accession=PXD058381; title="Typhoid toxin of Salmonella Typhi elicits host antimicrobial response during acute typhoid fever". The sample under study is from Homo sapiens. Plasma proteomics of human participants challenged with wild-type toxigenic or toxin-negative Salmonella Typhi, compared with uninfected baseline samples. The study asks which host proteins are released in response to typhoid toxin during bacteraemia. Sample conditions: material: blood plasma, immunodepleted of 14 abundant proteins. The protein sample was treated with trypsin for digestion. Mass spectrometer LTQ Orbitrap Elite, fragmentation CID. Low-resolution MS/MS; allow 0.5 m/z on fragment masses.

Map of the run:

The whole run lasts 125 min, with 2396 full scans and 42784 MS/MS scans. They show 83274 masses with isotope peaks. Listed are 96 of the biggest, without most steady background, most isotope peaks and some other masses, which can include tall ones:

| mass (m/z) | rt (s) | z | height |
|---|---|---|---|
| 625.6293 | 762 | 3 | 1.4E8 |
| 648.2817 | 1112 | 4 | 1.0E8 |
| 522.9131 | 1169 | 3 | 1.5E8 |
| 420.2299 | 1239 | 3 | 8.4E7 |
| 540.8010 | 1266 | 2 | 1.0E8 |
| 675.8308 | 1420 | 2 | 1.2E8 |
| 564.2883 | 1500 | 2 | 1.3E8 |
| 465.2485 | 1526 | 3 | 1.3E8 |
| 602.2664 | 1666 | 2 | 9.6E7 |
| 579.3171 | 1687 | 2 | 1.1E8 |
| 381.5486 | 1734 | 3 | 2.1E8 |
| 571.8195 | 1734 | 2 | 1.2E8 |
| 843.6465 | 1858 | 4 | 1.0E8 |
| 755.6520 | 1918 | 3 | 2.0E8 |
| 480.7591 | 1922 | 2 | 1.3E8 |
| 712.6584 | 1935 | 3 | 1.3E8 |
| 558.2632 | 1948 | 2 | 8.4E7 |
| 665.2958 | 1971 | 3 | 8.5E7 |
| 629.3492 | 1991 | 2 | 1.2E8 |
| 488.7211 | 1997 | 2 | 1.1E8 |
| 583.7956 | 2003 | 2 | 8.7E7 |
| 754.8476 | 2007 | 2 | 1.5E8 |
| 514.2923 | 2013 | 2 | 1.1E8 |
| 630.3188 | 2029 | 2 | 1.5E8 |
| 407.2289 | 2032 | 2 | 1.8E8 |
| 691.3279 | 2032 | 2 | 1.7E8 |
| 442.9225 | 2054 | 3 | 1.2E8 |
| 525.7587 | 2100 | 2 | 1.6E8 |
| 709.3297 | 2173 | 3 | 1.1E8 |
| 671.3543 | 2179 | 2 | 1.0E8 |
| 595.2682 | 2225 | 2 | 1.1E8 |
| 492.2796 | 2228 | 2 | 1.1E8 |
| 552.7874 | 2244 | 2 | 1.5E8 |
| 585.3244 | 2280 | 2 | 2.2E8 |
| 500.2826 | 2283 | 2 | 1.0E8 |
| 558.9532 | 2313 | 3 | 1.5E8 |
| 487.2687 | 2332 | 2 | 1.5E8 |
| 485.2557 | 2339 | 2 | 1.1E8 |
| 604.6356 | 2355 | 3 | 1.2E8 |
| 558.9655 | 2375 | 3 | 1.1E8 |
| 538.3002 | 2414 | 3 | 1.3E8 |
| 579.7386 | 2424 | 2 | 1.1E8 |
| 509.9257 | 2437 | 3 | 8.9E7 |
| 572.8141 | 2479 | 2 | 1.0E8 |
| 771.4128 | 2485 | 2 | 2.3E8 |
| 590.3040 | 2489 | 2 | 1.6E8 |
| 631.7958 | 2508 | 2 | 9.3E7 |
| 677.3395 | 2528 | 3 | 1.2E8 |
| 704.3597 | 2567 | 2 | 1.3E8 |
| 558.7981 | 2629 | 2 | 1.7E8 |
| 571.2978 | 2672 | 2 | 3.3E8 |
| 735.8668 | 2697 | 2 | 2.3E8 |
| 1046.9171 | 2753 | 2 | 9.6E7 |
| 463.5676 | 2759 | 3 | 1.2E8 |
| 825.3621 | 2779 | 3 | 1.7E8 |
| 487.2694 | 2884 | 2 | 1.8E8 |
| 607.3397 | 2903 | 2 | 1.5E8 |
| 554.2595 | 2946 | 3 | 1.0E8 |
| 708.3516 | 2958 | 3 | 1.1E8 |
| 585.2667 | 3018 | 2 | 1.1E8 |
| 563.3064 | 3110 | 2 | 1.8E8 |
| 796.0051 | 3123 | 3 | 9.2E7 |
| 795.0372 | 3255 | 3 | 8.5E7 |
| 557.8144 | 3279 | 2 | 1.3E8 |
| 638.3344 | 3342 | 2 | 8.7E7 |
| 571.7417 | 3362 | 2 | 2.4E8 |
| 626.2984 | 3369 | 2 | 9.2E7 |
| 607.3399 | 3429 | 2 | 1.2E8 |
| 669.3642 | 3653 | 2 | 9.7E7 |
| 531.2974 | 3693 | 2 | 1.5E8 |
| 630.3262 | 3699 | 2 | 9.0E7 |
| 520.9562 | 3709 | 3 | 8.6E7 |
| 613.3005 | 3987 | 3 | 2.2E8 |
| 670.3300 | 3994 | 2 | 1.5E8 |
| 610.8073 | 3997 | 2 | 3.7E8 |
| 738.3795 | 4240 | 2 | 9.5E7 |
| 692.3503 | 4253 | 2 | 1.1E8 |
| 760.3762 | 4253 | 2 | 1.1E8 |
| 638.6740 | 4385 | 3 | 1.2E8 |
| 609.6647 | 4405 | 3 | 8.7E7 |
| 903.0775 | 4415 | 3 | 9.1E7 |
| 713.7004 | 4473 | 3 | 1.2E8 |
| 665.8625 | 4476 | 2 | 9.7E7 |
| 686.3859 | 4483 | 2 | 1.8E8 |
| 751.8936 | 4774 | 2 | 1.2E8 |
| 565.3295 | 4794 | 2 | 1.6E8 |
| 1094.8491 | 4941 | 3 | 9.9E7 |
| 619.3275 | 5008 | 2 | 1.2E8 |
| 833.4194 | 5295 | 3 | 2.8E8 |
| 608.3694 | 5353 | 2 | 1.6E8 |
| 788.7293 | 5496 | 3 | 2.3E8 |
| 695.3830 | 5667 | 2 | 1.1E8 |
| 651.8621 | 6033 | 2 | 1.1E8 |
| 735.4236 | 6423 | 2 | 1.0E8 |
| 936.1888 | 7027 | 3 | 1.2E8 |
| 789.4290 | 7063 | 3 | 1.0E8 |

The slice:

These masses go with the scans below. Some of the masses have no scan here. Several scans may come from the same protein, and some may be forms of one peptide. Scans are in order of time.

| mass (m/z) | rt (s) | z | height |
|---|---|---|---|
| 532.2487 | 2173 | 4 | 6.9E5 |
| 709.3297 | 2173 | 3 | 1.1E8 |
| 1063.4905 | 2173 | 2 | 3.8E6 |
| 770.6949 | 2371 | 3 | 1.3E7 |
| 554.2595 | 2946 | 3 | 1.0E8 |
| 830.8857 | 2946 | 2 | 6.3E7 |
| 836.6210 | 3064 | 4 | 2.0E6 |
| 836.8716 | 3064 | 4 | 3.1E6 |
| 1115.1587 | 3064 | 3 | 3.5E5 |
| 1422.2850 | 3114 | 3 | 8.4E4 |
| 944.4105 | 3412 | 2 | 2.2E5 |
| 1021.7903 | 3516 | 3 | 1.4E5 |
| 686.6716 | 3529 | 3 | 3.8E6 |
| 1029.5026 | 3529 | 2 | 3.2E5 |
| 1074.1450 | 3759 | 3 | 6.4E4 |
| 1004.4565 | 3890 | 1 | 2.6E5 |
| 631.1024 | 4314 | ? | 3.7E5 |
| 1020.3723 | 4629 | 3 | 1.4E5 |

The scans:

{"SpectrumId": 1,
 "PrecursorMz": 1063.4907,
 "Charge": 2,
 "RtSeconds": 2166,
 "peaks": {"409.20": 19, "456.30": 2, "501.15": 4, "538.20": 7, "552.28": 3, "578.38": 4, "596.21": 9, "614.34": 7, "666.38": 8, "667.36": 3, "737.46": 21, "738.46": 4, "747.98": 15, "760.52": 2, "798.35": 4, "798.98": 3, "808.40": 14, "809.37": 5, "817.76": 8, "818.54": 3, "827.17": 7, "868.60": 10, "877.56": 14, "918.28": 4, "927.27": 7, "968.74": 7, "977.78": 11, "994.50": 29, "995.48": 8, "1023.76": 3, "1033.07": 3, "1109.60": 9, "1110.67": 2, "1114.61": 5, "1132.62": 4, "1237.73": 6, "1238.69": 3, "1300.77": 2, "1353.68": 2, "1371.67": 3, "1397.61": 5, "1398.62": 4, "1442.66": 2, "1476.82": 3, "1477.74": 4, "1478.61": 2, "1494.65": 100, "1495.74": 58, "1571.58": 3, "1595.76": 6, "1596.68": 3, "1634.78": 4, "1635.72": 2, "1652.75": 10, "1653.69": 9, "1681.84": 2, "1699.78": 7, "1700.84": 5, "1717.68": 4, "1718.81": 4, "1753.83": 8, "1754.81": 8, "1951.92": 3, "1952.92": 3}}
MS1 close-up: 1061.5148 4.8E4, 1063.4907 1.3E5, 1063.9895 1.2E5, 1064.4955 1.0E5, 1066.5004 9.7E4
Suggested sequence: ATTVTGTPC[Carbamidomethyl]QDWAAQEPHR (99%)
From: Plasminogen (PLG, P00747)
Peak assignments: 409.20 [y3] | 538.20 [y4] | 666.38 [y5] | 737.46 [y6] | 808.40 [y7] | 994.50 [y8] | 1109.60 [y9] | 1237.73 [y10] | 1397.61 [y11] | 1494.65 [y12] | 747.98 [y12²⁺] | 1595.76 [y13] | 798.35 [y13²⁺] | 1652.75 [y14] | 1753.83 [y15] | 877.56 [y15²⁺] | 977.78 [y17²⁺] | 1132.62 [b11] | 1717.68 [b16] | 1951.92 [b18] | 1477.74 [y12-NH3] | 1634.78 [y14-H2O] | 868.60 [y15-H2O²⁺] | 456.30 [b5-H2O] | 614.34 [b7-H2O] | 1114.61 [b11-H2O] | 1371.67 [b13-H2O] | 1442.66 [b14-H2O] | 1699.78 [b16-H2O] | 667.36 [y5 13C] | 738.46 [y6 13C] | 809.37 [y7 13C] | 995.48 [y8 13C] | 1110.67 [y9 13C] | 1238.69 [y10 13C] | 1398.62 [y11 13C] | 1478.61 [y12-NH3 13C] | 1495.74 [y12 13C] | 1596.68 [y13 13C] | 1653.69 [y14 13C] | 1718.81 [b16 13C] | 1754.81 [y15 13C] | 1952.92 [b18 13C]

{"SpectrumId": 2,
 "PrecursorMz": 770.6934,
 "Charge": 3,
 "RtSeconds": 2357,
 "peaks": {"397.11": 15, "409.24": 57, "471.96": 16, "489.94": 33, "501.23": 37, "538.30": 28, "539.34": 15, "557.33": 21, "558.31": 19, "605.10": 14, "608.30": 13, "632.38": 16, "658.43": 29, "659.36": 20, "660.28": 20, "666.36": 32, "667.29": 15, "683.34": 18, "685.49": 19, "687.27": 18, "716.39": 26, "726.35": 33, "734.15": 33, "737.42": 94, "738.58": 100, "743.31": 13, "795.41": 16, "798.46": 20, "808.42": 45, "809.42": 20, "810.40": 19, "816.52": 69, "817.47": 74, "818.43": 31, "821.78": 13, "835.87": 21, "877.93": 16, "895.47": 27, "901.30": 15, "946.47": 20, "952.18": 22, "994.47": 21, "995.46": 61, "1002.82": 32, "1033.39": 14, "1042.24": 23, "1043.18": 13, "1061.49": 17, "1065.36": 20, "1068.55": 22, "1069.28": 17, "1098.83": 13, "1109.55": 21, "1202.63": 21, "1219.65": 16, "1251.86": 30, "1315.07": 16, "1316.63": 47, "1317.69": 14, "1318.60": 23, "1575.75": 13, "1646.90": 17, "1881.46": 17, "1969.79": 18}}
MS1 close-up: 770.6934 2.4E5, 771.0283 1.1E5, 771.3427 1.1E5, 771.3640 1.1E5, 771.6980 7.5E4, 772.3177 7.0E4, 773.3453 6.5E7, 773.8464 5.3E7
Relative to scan 1, the neutral mass is about 184.09 Da heavier. The peaks in common include scan 1's y3, y4, y5, y6, y7, y8 and y9. Moved by the same mass: scan 1's b11 to 1316.63 (b12 here).
Suggested sequence: [Formyl]-RATTVTGTPC[Carbamidomethyl]QDWAAQEPHR (80%)
From: Plasminogen (PLG, P00747), if the peptide is right
Peak assignments: 409.24 [y3] | 538.30 [y4] | 666.36 [y5] | 737.42 [y6] | 808.42 [y7] | 994.47 [y8] | 1109.55 [y9] | 557.33 [b5] | 658.43 [b6] | 816.52 [b8] | 1316.63 [b12] | 1068.55 [b19²⁺] | 895.47 [b9-H2O] | 743.31 [b13-NH3²⁺ or b13-H2O²⁺] | 798.46 [b8-H2O or y13²⁺] | 667.29 [y5 13C] | 809.42 [y7 13C] | 1317.69 [b12 13C]

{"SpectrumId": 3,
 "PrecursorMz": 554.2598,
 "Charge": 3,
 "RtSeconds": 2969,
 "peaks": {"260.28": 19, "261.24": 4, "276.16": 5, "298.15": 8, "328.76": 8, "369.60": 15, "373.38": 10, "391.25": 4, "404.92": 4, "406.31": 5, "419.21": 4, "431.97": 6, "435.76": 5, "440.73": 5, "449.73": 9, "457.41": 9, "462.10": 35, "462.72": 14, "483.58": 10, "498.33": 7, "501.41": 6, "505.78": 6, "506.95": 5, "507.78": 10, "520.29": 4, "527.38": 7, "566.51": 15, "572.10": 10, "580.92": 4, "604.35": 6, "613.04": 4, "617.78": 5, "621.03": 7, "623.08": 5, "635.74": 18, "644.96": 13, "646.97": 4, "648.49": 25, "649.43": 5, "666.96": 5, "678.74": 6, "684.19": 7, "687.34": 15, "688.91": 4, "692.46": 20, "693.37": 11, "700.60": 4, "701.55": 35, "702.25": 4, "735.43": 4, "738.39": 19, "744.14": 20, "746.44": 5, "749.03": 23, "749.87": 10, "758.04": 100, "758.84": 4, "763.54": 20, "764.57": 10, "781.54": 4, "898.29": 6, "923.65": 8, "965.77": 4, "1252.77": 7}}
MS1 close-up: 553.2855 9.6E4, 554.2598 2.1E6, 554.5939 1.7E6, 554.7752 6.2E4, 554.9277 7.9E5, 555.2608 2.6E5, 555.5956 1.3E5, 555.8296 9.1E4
Suggested sequence: EHAVEGDC[Carbamidomethyl]DFQLLK (99%)
From: Alpha-2-HS-glycoprotein (AHSG, P02765)
Peak assignments: 260.28 [y2] | 373.38 [y3] | 501.41 [y4] | 648.49 [y5] | 763.54 [y6] | 923.65 [y7] | 462.10 [y7²⁺] | 613.04 [y10²⁺] | 738.39 [b7] | 369.60 [b7²⁺] | 898.29 [b8] | 449.73 [b8²⁺] | 580.92 [b10²⁺] | 644.96 [b11²⁺] | 701.55 [b12²⁺] | 758.04 [b13²⁺] | 746.44 [y6-NH3] | 688.91 [y12-H2O²⁺] | 419.21 [b4-H2O] | 440.73 [b8-H2O²⁺] | 635.74 [b11-H2O²⁺] | 692.46 [b12-H2O²⁺] | 749.03 [b13-H2O²⁺] | 649.43 [y5 13C] | 764.57 [y6 13C]

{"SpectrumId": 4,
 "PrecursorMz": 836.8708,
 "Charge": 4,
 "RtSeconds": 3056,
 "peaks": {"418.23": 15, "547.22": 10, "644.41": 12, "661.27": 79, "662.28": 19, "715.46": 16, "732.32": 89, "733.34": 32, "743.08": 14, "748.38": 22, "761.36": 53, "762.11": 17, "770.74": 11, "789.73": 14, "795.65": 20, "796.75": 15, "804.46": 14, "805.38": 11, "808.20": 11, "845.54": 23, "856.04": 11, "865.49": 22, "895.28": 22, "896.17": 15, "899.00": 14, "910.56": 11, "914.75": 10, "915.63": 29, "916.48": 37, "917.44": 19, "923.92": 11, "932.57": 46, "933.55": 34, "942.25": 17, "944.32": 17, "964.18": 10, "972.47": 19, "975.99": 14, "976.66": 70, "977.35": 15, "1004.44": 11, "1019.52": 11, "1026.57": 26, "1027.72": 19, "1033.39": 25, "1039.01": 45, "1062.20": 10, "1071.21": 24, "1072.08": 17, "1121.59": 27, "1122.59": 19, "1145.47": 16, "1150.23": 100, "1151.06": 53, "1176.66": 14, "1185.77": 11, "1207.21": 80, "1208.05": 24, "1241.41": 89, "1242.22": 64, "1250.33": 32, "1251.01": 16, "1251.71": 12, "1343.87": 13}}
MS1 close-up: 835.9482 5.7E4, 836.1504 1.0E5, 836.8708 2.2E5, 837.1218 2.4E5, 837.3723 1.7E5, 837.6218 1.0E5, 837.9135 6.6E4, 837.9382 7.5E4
Suggested sequence: MVQEQC[Carbamidomethyl]C[Carbamidomethyl]HSQLEELHC[Carbamidomethyl]ATGISLANEQDR picked at isotope +1 (85%)
From: Fibulin-1 (FBLN1, P23142)
Peak assignments: 418.23 [y3] | 547.22 [y4] | 661.27 [y5] | 732.32 [y6] | 845.54 [y7] | 932.57 [y8] | 1071.21 [b17²⁺] | 1121.59 [b18²⁺] | 1150.23 [b19²⁺] | 1250.33 [b21²⁺] | 1026.57 [b16-H2O²⁺] | 1062.20 [b17-H2O²⁺] | 748.38 [a6 or b18³⁺] | 662.28 [y5 13C] | 733.34 [y6 13C] | 933.55 [y8 13C]

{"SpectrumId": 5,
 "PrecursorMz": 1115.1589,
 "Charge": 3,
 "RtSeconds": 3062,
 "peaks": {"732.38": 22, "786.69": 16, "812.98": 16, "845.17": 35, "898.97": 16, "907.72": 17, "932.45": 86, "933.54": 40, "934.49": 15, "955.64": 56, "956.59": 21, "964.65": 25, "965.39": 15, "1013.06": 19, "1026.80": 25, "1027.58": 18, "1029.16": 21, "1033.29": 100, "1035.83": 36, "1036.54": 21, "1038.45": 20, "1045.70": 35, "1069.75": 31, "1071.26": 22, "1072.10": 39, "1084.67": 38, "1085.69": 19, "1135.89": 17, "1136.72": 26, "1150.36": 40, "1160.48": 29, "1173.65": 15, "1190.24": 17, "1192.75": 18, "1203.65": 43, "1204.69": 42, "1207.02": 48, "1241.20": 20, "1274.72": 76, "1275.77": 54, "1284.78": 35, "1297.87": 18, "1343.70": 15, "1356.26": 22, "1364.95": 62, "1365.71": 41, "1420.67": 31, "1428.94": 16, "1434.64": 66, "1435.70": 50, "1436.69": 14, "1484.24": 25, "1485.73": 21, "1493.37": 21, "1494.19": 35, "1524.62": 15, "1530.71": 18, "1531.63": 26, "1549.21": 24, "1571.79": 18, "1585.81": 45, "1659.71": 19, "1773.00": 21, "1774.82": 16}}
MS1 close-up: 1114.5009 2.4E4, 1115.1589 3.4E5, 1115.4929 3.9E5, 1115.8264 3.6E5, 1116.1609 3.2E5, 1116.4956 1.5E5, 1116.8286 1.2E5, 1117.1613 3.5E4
Suggested sequence: MVQEQC[Carbamidomethyl]C[Carbamidomethyl]HSQLEELHC[Carbamidomethyl]ATGISLANEQDR (99%)
From: Fibulin-1 (FBLN1, P23142)
Peak assignments: 732.38 [y6] | 932.45 [y8] | 1045.70 [y9] | 1203.65 [y11] | 1274.72 [y12] | 1434.64 [y13] | 1571.79 [y14] | 786.69 [y14²⁺] | 907.72 [y16²⁺] | 1284.78 [y22²⁺] | 1364.95 [y23²⁺] | 1428.94 [y24²⁺] | 1493.37 [y25²⁺] | 1160.48 [b9] | 1530.71 [b12] | 1659.71 [b13] | 955.64 [b15²⁺] | 1035.83 [b16²⁺] | 1071.26 [b17²⁺] | 1150.36 [b19²⁺] | 1484.24 [y25-H2O²⁺] | 1241.20 [b21-H2O²⁺] | 933.54 [y8 13C] | 1275.77 [y12 13C] | 1435.70 [y13 13C]

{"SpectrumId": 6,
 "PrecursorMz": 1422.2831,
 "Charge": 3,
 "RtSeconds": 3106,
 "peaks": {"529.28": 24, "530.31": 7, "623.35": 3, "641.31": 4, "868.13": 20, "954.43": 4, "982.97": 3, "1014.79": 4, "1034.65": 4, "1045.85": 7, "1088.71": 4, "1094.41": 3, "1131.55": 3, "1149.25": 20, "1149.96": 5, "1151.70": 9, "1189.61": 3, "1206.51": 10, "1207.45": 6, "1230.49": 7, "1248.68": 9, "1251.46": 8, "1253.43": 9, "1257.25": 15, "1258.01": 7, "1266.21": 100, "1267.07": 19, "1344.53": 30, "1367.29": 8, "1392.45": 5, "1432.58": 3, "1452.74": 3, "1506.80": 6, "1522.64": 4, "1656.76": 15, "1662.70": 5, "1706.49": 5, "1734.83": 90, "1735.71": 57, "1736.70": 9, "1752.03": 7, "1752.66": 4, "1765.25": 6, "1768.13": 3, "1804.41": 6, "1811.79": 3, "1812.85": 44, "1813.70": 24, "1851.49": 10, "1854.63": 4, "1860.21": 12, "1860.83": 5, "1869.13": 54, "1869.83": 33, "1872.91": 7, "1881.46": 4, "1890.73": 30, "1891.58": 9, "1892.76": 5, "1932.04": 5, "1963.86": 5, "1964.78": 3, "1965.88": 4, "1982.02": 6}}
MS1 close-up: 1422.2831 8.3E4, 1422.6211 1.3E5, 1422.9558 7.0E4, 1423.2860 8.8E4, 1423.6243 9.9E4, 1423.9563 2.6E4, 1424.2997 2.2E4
Suggested sequence: FSPATHPSEGLEENYC[Carbamidomethyl]RNPDNDPQGPWC[Carbamidomethyl]YTTDPEKR (90%)
From: Plasminogen (PLG, P00747)
Peak assignments: 529.28 [y4] | 1452.74 [y11] | 1734.83 [y14] | 868.13 [y14²⁺] | 1963.86 [y16] | 1088.71 [y18²⁺] | 1506.80 [y24²⁺] | 1812.85 [y30²⁺] | 1881.46 [y31²⁺] | 1932.04 [y32²⁺] | 1344.53 [y34³⁺] | 641.31 [b6] | 954.43 [b9] | 1253.43 [b12] | 1151.70 [b20²⁺] | 1266.21 [b22²⁺] | 1869.13 [b32²⁺] | 1982.02 [b34²⁺] | 1248.68 [y31-H2O³⁺] | 1367.29 [y35-H2O³⁺] | 623.35 [b6-H2O] | 1257.25 [b22-H2O²⁺] | 1860.21 [b32-NH3²⁺ or b32-H2O²⁺] | 530.31 [y4 13C] | 1735.71 [y14 13C] | 1964.78 [y16 13C]

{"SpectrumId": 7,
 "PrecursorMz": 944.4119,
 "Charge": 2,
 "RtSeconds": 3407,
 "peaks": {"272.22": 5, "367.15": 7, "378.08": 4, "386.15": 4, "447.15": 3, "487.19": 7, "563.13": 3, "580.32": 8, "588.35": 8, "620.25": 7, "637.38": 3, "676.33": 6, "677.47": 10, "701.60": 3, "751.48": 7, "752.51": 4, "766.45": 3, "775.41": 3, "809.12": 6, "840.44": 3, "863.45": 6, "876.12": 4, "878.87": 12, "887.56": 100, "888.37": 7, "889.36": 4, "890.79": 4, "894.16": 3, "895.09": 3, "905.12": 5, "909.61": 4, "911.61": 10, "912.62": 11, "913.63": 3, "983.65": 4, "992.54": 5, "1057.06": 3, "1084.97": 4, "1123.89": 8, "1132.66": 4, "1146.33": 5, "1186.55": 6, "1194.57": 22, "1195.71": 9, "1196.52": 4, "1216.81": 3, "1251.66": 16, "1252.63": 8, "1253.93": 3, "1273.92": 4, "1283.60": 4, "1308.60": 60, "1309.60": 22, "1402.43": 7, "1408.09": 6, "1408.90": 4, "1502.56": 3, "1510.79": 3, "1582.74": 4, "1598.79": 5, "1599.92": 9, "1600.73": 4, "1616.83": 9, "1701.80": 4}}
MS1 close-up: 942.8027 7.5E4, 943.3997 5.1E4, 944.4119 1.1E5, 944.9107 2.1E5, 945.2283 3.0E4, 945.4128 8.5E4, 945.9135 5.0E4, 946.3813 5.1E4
Suggested sequence: NPDGD[Dehydrated]VGGPWC[Carbamidomethyl]YTTNPR (60%); else NPD[Dehydrated]GDVGGPWC[Carbamidomethyl]YTTNPR (30%)
The peaks do not settle the modification site.
From: Plasminogen (PLG, P00747)
Peak assignments (first sequence): 272.22 [y2] | 386.15 [y3] | 487.19 [y4] | 588.35 [y5] | 751.48 [y6] | 911.61 [y7] | 1194.57 [y9] | 1251.66 [y10] | 1308.60 [y11] | 887.56 [y16²⁺] | 580.32 [b6] | 637.38 [b7] | 1502.56 [b14] | 1616.83 [b15] | 367.15 [b4-NH3] | 620.25 [b7-NH3] | 676.33 [b8-H2O] | 677.47 [b8-NH3] | 1283.60 [b12-NH3] | 1598.79 [b15-H2O] | 1599.92 [b15-NH3] | 878.87 [y16-H2O²⁺ or y16-NH3²⁺] | 1195.71 [y9 13C] | 1252.63 [y10 13C] | 1309.60 [y11 13C] | 1600.73 [b15-NH3 13C]

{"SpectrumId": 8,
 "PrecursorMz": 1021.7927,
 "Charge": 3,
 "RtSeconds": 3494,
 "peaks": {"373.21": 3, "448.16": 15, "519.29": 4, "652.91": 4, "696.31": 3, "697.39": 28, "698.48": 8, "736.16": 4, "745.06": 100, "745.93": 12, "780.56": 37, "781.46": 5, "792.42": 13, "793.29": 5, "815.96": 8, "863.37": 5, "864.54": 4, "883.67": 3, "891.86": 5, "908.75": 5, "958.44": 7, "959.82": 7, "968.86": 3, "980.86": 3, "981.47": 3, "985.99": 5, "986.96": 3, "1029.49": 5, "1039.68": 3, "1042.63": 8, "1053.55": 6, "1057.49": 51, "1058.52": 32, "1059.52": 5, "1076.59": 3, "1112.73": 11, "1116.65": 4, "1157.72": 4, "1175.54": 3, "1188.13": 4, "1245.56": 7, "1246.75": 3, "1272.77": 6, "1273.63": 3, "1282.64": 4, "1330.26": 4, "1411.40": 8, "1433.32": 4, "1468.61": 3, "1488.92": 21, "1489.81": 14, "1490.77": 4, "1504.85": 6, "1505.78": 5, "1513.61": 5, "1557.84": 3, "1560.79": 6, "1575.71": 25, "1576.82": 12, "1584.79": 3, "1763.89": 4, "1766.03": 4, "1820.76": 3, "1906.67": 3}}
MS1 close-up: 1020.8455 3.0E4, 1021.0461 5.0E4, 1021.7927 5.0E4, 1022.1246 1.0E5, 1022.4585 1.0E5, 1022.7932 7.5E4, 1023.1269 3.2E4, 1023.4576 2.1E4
Suggested sequence: KLYDYC[Carbamidomethyl]DVPQC[Trioxidation]AAPSFDC[Carbamidomethyl]GKPQVEPK (90%)
From: Plasminogen (PLG, P00747)
Peak assignments: 373.21 [y3] | 697.39 [y6] | 1042.63 [y9] | 1157.72 [y10] | 652.91 [y11²⁺] | 1488.92 [y13] | 745.06 [y13²⁺] | 780.56 [y14²⁺] | 815.96 [y15²⁺] | 1053.55 [y19²⁺] | 1272.77 [y22²⁺] | 1330.26 [y23²⁺] | 958.44 [b7] | 1057.49 [b8] | 1282.64 [b10] | 1575.71 [b13] | 1029.49 [a8] | 698.48 [y6 13C] | 1058.52 [b8 13C] | 1489.81 [y13 13C] | 1576.82 [b13 13C]

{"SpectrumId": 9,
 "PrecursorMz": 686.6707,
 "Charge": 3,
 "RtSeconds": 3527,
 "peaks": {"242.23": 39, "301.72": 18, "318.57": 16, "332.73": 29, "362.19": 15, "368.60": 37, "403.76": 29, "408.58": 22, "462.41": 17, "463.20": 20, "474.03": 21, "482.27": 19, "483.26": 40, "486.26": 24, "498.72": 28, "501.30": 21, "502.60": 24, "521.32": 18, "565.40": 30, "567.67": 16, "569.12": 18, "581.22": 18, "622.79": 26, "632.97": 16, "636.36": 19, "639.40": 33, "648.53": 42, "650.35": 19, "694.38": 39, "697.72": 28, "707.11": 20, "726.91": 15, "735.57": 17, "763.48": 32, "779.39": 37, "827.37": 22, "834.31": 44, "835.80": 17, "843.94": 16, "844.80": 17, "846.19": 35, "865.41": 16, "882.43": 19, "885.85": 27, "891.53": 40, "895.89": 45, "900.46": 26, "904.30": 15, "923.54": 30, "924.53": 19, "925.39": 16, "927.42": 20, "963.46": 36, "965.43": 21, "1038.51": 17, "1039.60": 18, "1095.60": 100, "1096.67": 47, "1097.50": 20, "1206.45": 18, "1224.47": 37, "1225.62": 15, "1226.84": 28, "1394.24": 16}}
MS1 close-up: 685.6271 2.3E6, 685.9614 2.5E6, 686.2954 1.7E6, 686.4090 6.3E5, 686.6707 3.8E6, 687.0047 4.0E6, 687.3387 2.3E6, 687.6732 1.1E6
Against scan 3, the neutral mass is about 397.23 Da heavier. The peaks in common include that scan's y4, y6, y7 and y7²⁺. Shifted by that mass, divided by the ion's charge: that scan's b10²⁺ to 779.39 (b13²⁺ here).
Suggested sequence: [Formyl]-QLKEHAVEGDC[Carbamidomethyl]DFQLLK (80%); else QLK[Formyl]EHAVEGDC[Carbamidomethyl]DFQLLK (10%)
The peaks do not settle the modification site.
From: Alpha-2-HS-glycoprotein (AHSG, P02765)
Peak assignments (first sequence): 501.30 [y4] | 763.48 [y6] | 923.54 [y7] | 462.41 [y7²⁺] | 1038.51 [y8] | 1095.60 [y9] | 1224.47 [y10] | 332.73 [b5²⁺] | 735.57 [b6] | 368.60 [b6²⁺] | 963.46 [b8] | 482.27 [b8²⁺] | 779.39 [b13²⁺] | 483.26 [y4-H2O] | 639.40 [b11-H2O²⁺] | 636.36 [a5] | 242.23 [a2 or y2-H2O] | 648.53 [y5 or b11²⁺] | 834.31 [b7 or b14-H2O²⁺] | 924.53 [y7 13C] | 1096.67 [y9 13C] | 1225.62 [y10 13C]

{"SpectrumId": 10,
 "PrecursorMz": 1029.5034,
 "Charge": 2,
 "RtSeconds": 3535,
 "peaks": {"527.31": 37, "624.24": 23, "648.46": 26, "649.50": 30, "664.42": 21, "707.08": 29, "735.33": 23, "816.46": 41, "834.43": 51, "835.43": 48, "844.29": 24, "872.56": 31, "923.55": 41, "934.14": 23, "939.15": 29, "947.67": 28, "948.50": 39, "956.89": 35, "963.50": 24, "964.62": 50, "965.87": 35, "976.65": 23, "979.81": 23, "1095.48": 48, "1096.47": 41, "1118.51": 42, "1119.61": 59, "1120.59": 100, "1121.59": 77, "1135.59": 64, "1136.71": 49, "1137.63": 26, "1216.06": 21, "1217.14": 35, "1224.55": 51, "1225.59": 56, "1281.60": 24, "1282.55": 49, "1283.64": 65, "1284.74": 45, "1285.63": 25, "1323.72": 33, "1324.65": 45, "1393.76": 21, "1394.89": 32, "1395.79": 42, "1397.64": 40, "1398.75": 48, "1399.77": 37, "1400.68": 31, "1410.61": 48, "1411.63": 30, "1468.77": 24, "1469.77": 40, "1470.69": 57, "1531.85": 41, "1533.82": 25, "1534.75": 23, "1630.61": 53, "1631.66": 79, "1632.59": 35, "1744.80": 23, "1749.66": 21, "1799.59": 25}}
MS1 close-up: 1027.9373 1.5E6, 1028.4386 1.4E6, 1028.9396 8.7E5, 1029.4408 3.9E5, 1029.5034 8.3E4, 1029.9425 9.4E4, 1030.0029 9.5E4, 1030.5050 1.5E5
Against scan 3, this peptide measures about 397.23 Da heavier. Recurring here: that scan's y5 and y7. Moved by the same mass: that scan's b7 to 1135.59 (b10 here).
Suggested sequence: [Formyl]-QLKEHAVEGDC[Carbamidomethyl]DFQLLK (80%)
From: Alpha-2-HS-glycoprotein (AHSG, P02765), if the peptide is right
Peak assignments: 648.46 [y5] | 923.55 [y7] | 1095.48 [y9] | 1224.55 [y10] | 1323.72 [y11] | 1531.85 [y13] | 527.31 [b4] | 664.42 [b5] | 735.33 [b6] | 834.43 [b7] | 963.50 [b8] | 1135.59 [b10] | 1410.61 [b12] | 816.46 [b7-H2O] | 1096.47 [y9 13C] | 1136.71 [b10 13C] | 1411.63 [b12 13C]

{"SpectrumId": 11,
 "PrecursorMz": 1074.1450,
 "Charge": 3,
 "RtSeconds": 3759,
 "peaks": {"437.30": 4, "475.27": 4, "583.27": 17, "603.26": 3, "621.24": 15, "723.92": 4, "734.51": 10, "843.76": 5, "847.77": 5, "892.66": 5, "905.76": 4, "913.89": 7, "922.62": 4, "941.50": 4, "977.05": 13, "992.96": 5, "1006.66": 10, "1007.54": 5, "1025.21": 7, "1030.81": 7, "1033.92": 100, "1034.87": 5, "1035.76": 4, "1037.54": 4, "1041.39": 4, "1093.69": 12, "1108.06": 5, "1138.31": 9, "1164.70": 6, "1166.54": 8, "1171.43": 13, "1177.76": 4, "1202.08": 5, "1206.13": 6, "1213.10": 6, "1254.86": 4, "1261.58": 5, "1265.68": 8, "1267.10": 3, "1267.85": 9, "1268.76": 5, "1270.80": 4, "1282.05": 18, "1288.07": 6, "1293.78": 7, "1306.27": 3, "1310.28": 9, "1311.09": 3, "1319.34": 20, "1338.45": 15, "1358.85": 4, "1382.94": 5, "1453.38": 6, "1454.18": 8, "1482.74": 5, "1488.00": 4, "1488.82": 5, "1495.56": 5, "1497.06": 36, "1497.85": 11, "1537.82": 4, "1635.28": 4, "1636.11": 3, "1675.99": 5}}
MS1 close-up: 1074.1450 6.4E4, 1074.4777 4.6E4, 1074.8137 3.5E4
Suggested sequence: VQSTELC[Carbamidomethyl]AGHLAGGTDSC[Carbamidomethyl]Q[Ammonia-loss]GDSGGPLVC[Carbamidomethyl]FEK (85%)
From: Plasminogen (PLG, P00747)
Peak assignments: 583.27 [y4] | 892.66 [y7] | 1006.66 [y9] | 1093.69 [y10] | 1265.68 [y12] | 1138.31 [y22²⁺] | 1166.54 [y23²⁺] | 1202.08 [y24²⁺] | 1282.05 [y25²⁺] | 1338.45 [y26²⁺] | 1497.06 [y29²⁺] | 1267.85 [b12] | 1482.74 [b15] | 1108.06 [b22²⁺] | 1537.82 [b30²⁺] | 1007.54 [y9 13C] | 1268.76 [b12 13C]

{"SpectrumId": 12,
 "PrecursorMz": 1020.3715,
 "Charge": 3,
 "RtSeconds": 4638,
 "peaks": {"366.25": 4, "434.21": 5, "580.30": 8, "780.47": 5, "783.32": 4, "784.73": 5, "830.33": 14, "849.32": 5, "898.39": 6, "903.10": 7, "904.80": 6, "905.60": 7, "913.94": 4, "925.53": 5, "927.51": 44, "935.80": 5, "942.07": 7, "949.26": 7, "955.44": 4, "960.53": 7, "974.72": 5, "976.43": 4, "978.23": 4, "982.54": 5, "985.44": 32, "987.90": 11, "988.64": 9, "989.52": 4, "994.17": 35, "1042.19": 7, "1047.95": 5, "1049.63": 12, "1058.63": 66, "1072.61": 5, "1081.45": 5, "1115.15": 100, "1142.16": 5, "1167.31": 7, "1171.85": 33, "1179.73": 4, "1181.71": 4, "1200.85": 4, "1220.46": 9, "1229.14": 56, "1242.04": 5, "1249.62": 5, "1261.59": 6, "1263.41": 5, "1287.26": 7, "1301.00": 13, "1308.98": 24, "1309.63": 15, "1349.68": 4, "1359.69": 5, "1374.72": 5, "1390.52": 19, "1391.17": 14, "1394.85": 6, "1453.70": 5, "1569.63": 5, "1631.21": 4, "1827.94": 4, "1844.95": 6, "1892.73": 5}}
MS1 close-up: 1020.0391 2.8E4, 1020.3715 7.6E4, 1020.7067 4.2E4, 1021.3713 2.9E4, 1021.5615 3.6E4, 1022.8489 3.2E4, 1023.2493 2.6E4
Suggested sequence: YDYC[Carbamidomethyl]DILEC[Carbamidomethyl]EEEC[Carbamidomethyl]MHC[Carbamidomethyl]SGEN[Ammonia-loss]YDGK (35%)
From: Plasminogen (PLG, P00747), if the peptide is right
Peak assignments: 1569.63 [y13] | 994.17 [y16²⁺] | 1058.63 [y17²⁺] | 1115.15 [y18²⁺] | 1171.85 [y19²⁺] | 1229.14 [y20²⁺] | 1309.63 [y21²⁺] | 1391.17 [y22²⁺] | 830.33 [b6] | 1072.61 [b8] | 1263.41 [y11-NH3] | 985.44 [y16-H2O²⁺] | 1220.46 [y20-H2O²⁺] | 1892.73 [b14-H2O]

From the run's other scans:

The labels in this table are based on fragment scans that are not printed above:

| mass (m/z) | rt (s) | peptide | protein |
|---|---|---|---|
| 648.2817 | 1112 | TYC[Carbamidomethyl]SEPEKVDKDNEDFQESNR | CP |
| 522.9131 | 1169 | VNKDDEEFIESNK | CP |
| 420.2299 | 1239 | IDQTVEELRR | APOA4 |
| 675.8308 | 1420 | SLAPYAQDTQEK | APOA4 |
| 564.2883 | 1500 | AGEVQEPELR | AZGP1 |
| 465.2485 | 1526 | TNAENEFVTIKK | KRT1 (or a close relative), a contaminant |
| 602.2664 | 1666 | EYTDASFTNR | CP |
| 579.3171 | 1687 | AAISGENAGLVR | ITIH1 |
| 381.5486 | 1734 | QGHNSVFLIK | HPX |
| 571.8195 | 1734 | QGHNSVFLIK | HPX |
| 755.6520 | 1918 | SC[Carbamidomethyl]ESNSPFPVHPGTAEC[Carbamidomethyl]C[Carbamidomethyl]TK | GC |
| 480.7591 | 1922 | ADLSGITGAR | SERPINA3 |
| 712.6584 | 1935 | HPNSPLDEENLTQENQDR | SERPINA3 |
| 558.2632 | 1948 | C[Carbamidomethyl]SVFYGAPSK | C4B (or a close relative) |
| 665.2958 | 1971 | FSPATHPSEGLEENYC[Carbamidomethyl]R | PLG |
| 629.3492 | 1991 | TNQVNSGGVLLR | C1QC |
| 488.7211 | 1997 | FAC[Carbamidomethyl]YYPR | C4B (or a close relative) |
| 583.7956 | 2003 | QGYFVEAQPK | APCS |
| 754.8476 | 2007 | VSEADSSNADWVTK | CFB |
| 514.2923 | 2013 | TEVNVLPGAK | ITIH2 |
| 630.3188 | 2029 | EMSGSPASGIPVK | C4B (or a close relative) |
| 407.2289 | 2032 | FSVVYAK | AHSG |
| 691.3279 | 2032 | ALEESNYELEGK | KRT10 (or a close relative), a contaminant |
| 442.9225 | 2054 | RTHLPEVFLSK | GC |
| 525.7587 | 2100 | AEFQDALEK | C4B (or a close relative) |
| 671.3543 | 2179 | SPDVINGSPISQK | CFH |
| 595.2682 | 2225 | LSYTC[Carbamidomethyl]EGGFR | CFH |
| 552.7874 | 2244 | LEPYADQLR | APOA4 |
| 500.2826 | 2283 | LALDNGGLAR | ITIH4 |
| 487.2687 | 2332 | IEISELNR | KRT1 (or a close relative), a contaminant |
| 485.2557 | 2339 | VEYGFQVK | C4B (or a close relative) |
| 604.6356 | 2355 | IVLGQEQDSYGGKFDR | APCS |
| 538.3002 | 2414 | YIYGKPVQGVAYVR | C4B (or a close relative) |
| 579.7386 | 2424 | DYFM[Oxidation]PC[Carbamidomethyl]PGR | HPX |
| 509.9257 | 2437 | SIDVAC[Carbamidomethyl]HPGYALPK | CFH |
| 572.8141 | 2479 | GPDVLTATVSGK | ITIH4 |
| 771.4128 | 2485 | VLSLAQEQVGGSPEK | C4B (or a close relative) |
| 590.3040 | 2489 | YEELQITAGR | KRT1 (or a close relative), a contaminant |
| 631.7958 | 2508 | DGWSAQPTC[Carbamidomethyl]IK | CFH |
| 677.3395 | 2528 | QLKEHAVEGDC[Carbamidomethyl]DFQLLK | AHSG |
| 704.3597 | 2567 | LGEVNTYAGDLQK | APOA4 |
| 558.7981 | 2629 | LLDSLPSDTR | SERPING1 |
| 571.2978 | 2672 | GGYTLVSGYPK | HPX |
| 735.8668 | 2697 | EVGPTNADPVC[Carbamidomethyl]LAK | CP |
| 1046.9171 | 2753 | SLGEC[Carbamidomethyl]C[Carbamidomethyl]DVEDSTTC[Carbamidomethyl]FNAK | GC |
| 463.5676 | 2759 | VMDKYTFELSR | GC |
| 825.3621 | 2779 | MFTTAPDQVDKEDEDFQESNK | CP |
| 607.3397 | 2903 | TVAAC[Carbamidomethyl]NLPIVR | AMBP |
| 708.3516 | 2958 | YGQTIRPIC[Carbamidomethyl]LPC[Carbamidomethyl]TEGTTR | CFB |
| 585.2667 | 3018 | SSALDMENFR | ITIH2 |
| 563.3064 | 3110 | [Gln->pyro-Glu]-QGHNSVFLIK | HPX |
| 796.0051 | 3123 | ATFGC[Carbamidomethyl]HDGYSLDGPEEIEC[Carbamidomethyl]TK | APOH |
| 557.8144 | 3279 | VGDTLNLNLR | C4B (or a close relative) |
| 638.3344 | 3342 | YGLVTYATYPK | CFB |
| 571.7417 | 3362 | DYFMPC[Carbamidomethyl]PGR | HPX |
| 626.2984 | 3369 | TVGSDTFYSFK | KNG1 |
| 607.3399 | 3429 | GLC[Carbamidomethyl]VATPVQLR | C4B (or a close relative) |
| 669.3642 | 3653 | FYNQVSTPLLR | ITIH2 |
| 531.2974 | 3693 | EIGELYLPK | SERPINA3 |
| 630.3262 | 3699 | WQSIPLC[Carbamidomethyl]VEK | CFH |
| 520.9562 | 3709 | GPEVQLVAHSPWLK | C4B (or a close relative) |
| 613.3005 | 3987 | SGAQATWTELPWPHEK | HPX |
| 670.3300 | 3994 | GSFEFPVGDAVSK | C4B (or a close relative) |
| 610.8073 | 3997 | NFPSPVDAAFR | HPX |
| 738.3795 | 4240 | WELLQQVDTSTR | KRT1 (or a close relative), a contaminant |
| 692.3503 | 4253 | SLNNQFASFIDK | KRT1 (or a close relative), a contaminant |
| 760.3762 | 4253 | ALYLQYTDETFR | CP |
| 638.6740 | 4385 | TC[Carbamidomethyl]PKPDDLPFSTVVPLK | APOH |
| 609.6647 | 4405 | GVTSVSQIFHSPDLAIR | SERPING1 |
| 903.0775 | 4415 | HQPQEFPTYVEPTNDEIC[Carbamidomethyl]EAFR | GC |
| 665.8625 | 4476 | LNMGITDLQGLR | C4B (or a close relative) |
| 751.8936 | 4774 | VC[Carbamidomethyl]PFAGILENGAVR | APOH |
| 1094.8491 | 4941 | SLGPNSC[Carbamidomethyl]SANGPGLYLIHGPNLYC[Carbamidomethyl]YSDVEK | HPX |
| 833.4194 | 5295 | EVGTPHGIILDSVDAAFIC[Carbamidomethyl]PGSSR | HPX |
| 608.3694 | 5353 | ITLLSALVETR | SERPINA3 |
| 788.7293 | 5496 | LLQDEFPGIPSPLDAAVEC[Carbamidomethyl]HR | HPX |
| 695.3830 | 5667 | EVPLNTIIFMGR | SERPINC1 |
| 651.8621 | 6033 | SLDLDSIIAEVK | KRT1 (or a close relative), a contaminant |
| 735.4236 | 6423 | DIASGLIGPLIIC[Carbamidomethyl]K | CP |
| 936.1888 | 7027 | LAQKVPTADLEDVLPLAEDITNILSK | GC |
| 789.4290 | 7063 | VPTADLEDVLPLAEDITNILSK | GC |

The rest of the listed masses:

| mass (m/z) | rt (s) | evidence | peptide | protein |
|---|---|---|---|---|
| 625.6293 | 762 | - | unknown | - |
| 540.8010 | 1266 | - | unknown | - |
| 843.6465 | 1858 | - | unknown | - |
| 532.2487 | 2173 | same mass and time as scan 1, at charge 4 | ATTVTGTPC[Carbamidomethyl]QDWAAQEPHR | PLG |
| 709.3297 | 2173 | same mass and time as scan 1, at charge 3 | ATTVTGTPC[Carbamidomethyl]QDWAAQEPHR | PLG |
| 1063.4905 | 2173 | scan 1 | ATTVTGTPC[Carbamidomethyl]QDWAAQEPHR | PLG |
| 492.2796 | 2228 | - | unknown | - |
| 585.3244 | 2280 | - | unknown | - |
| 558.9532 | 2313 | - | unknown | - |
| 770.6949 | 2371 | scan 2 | [Formyl]-RATTVTGTPC[Carbamidomethyl]QDWAAQEPHR (uncertain) | PLG, if the peptide is right |
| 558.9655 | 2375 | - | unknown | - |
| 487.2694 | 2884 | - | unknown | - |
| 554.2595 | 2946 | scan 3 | EHAVEGDC[Carbamidomethyl]DFQLLK | AHSG |
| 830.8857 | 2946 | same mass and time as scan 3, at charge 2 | EHAVEGDC[Carbamidomethyl]DFQLLK | AHSG |
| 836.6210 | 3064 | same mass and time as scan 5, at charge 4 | MVQEQC[Carbamidomethyl]C[Carbamidomethyl]HSQLEELHC[Carbamidomethyl]ATGISLANEQDR | FBLN1 |
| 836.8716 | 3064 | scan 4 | MVQEQC[Carbamidomethyl]C[Carbamidomethyl]HSQLEELHC[Carbamidomethyl]ATGISLANEQDR picked at isotope +1 | FBLN1 |
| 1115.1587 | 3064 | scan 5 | MVQEQC[Carbamidomethyl]C[Carbamidomethyl]HSQLEELHC[Carbamidomethyl]ATGISLANEQDR | FBLN1 |
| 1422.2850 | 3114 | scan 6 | FSPATHPSEGLEENYC[Carbamidomethyl]RNPDNDPQGPWC[Carbamidomethyl]YTTDPEKR | PLG |
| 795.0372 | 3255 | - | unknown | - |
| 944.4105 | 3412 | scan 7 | NPDGD[Dehydrated]VGGPWC[Carbamidomethyl]YTTNPR (site uncertain) | PLG |
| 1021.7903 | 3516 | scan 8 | KLYDYC[Carbamidomethyl]DVPQC[Trioxidation]AAPSFDC[Carbamidomethyl]GKPQVEPK | PLG |
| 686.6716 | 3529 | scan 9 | [Formyl]-QLKEHAVEGDC[Carbamidomethyl]DFQLLK (site uncertain) | AHSG |
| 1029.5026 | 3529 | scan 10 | [Formyl]-QLKEHAVEGDC[Carbamidomethyl]DFQLLK (uncertain) | AHSG, if the peptide is right |
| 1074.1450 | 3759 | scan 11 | VQSTELC[Carbamidomethyl]AGHLAGGTDSC[Carbamidomethyl]Q[Ammonia-loss]GDSGGPLVC[Carbamidomethyl]FEK | PLG |
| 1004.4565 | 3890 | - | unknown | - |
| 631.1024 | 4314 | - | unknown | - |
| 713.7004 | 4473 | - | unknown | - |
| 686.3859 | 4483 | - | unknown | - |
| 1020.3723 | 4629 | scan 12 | YDYC[Carbamidomethyl]DILEC[Carbamidomethyl]EEEC[Carbamidomethyl]MHC[Carbamidomethyl]SGEN[Ammonia-loss]YDGK (only a guess) | PLG, if the peptide is right |
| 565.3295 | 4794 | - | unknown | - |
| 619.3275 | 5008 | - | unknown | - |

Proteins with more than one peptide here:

- Scans 1, 6, 7, 8 and 11: 5 peptides of Plasminogen (PLG, P00747). These scans cover residues 137-172, 494-512, 533-575 and 739-769 of its 810 residues. Scans 2 and 12 may belong here too.
- Scans 3 and 9: 2 peptides of Alpha-2-HS-glycoprotein (AHSG, P02765). These scans cover residues 104-120 of its 367 residues. Scan 10 may belong here too.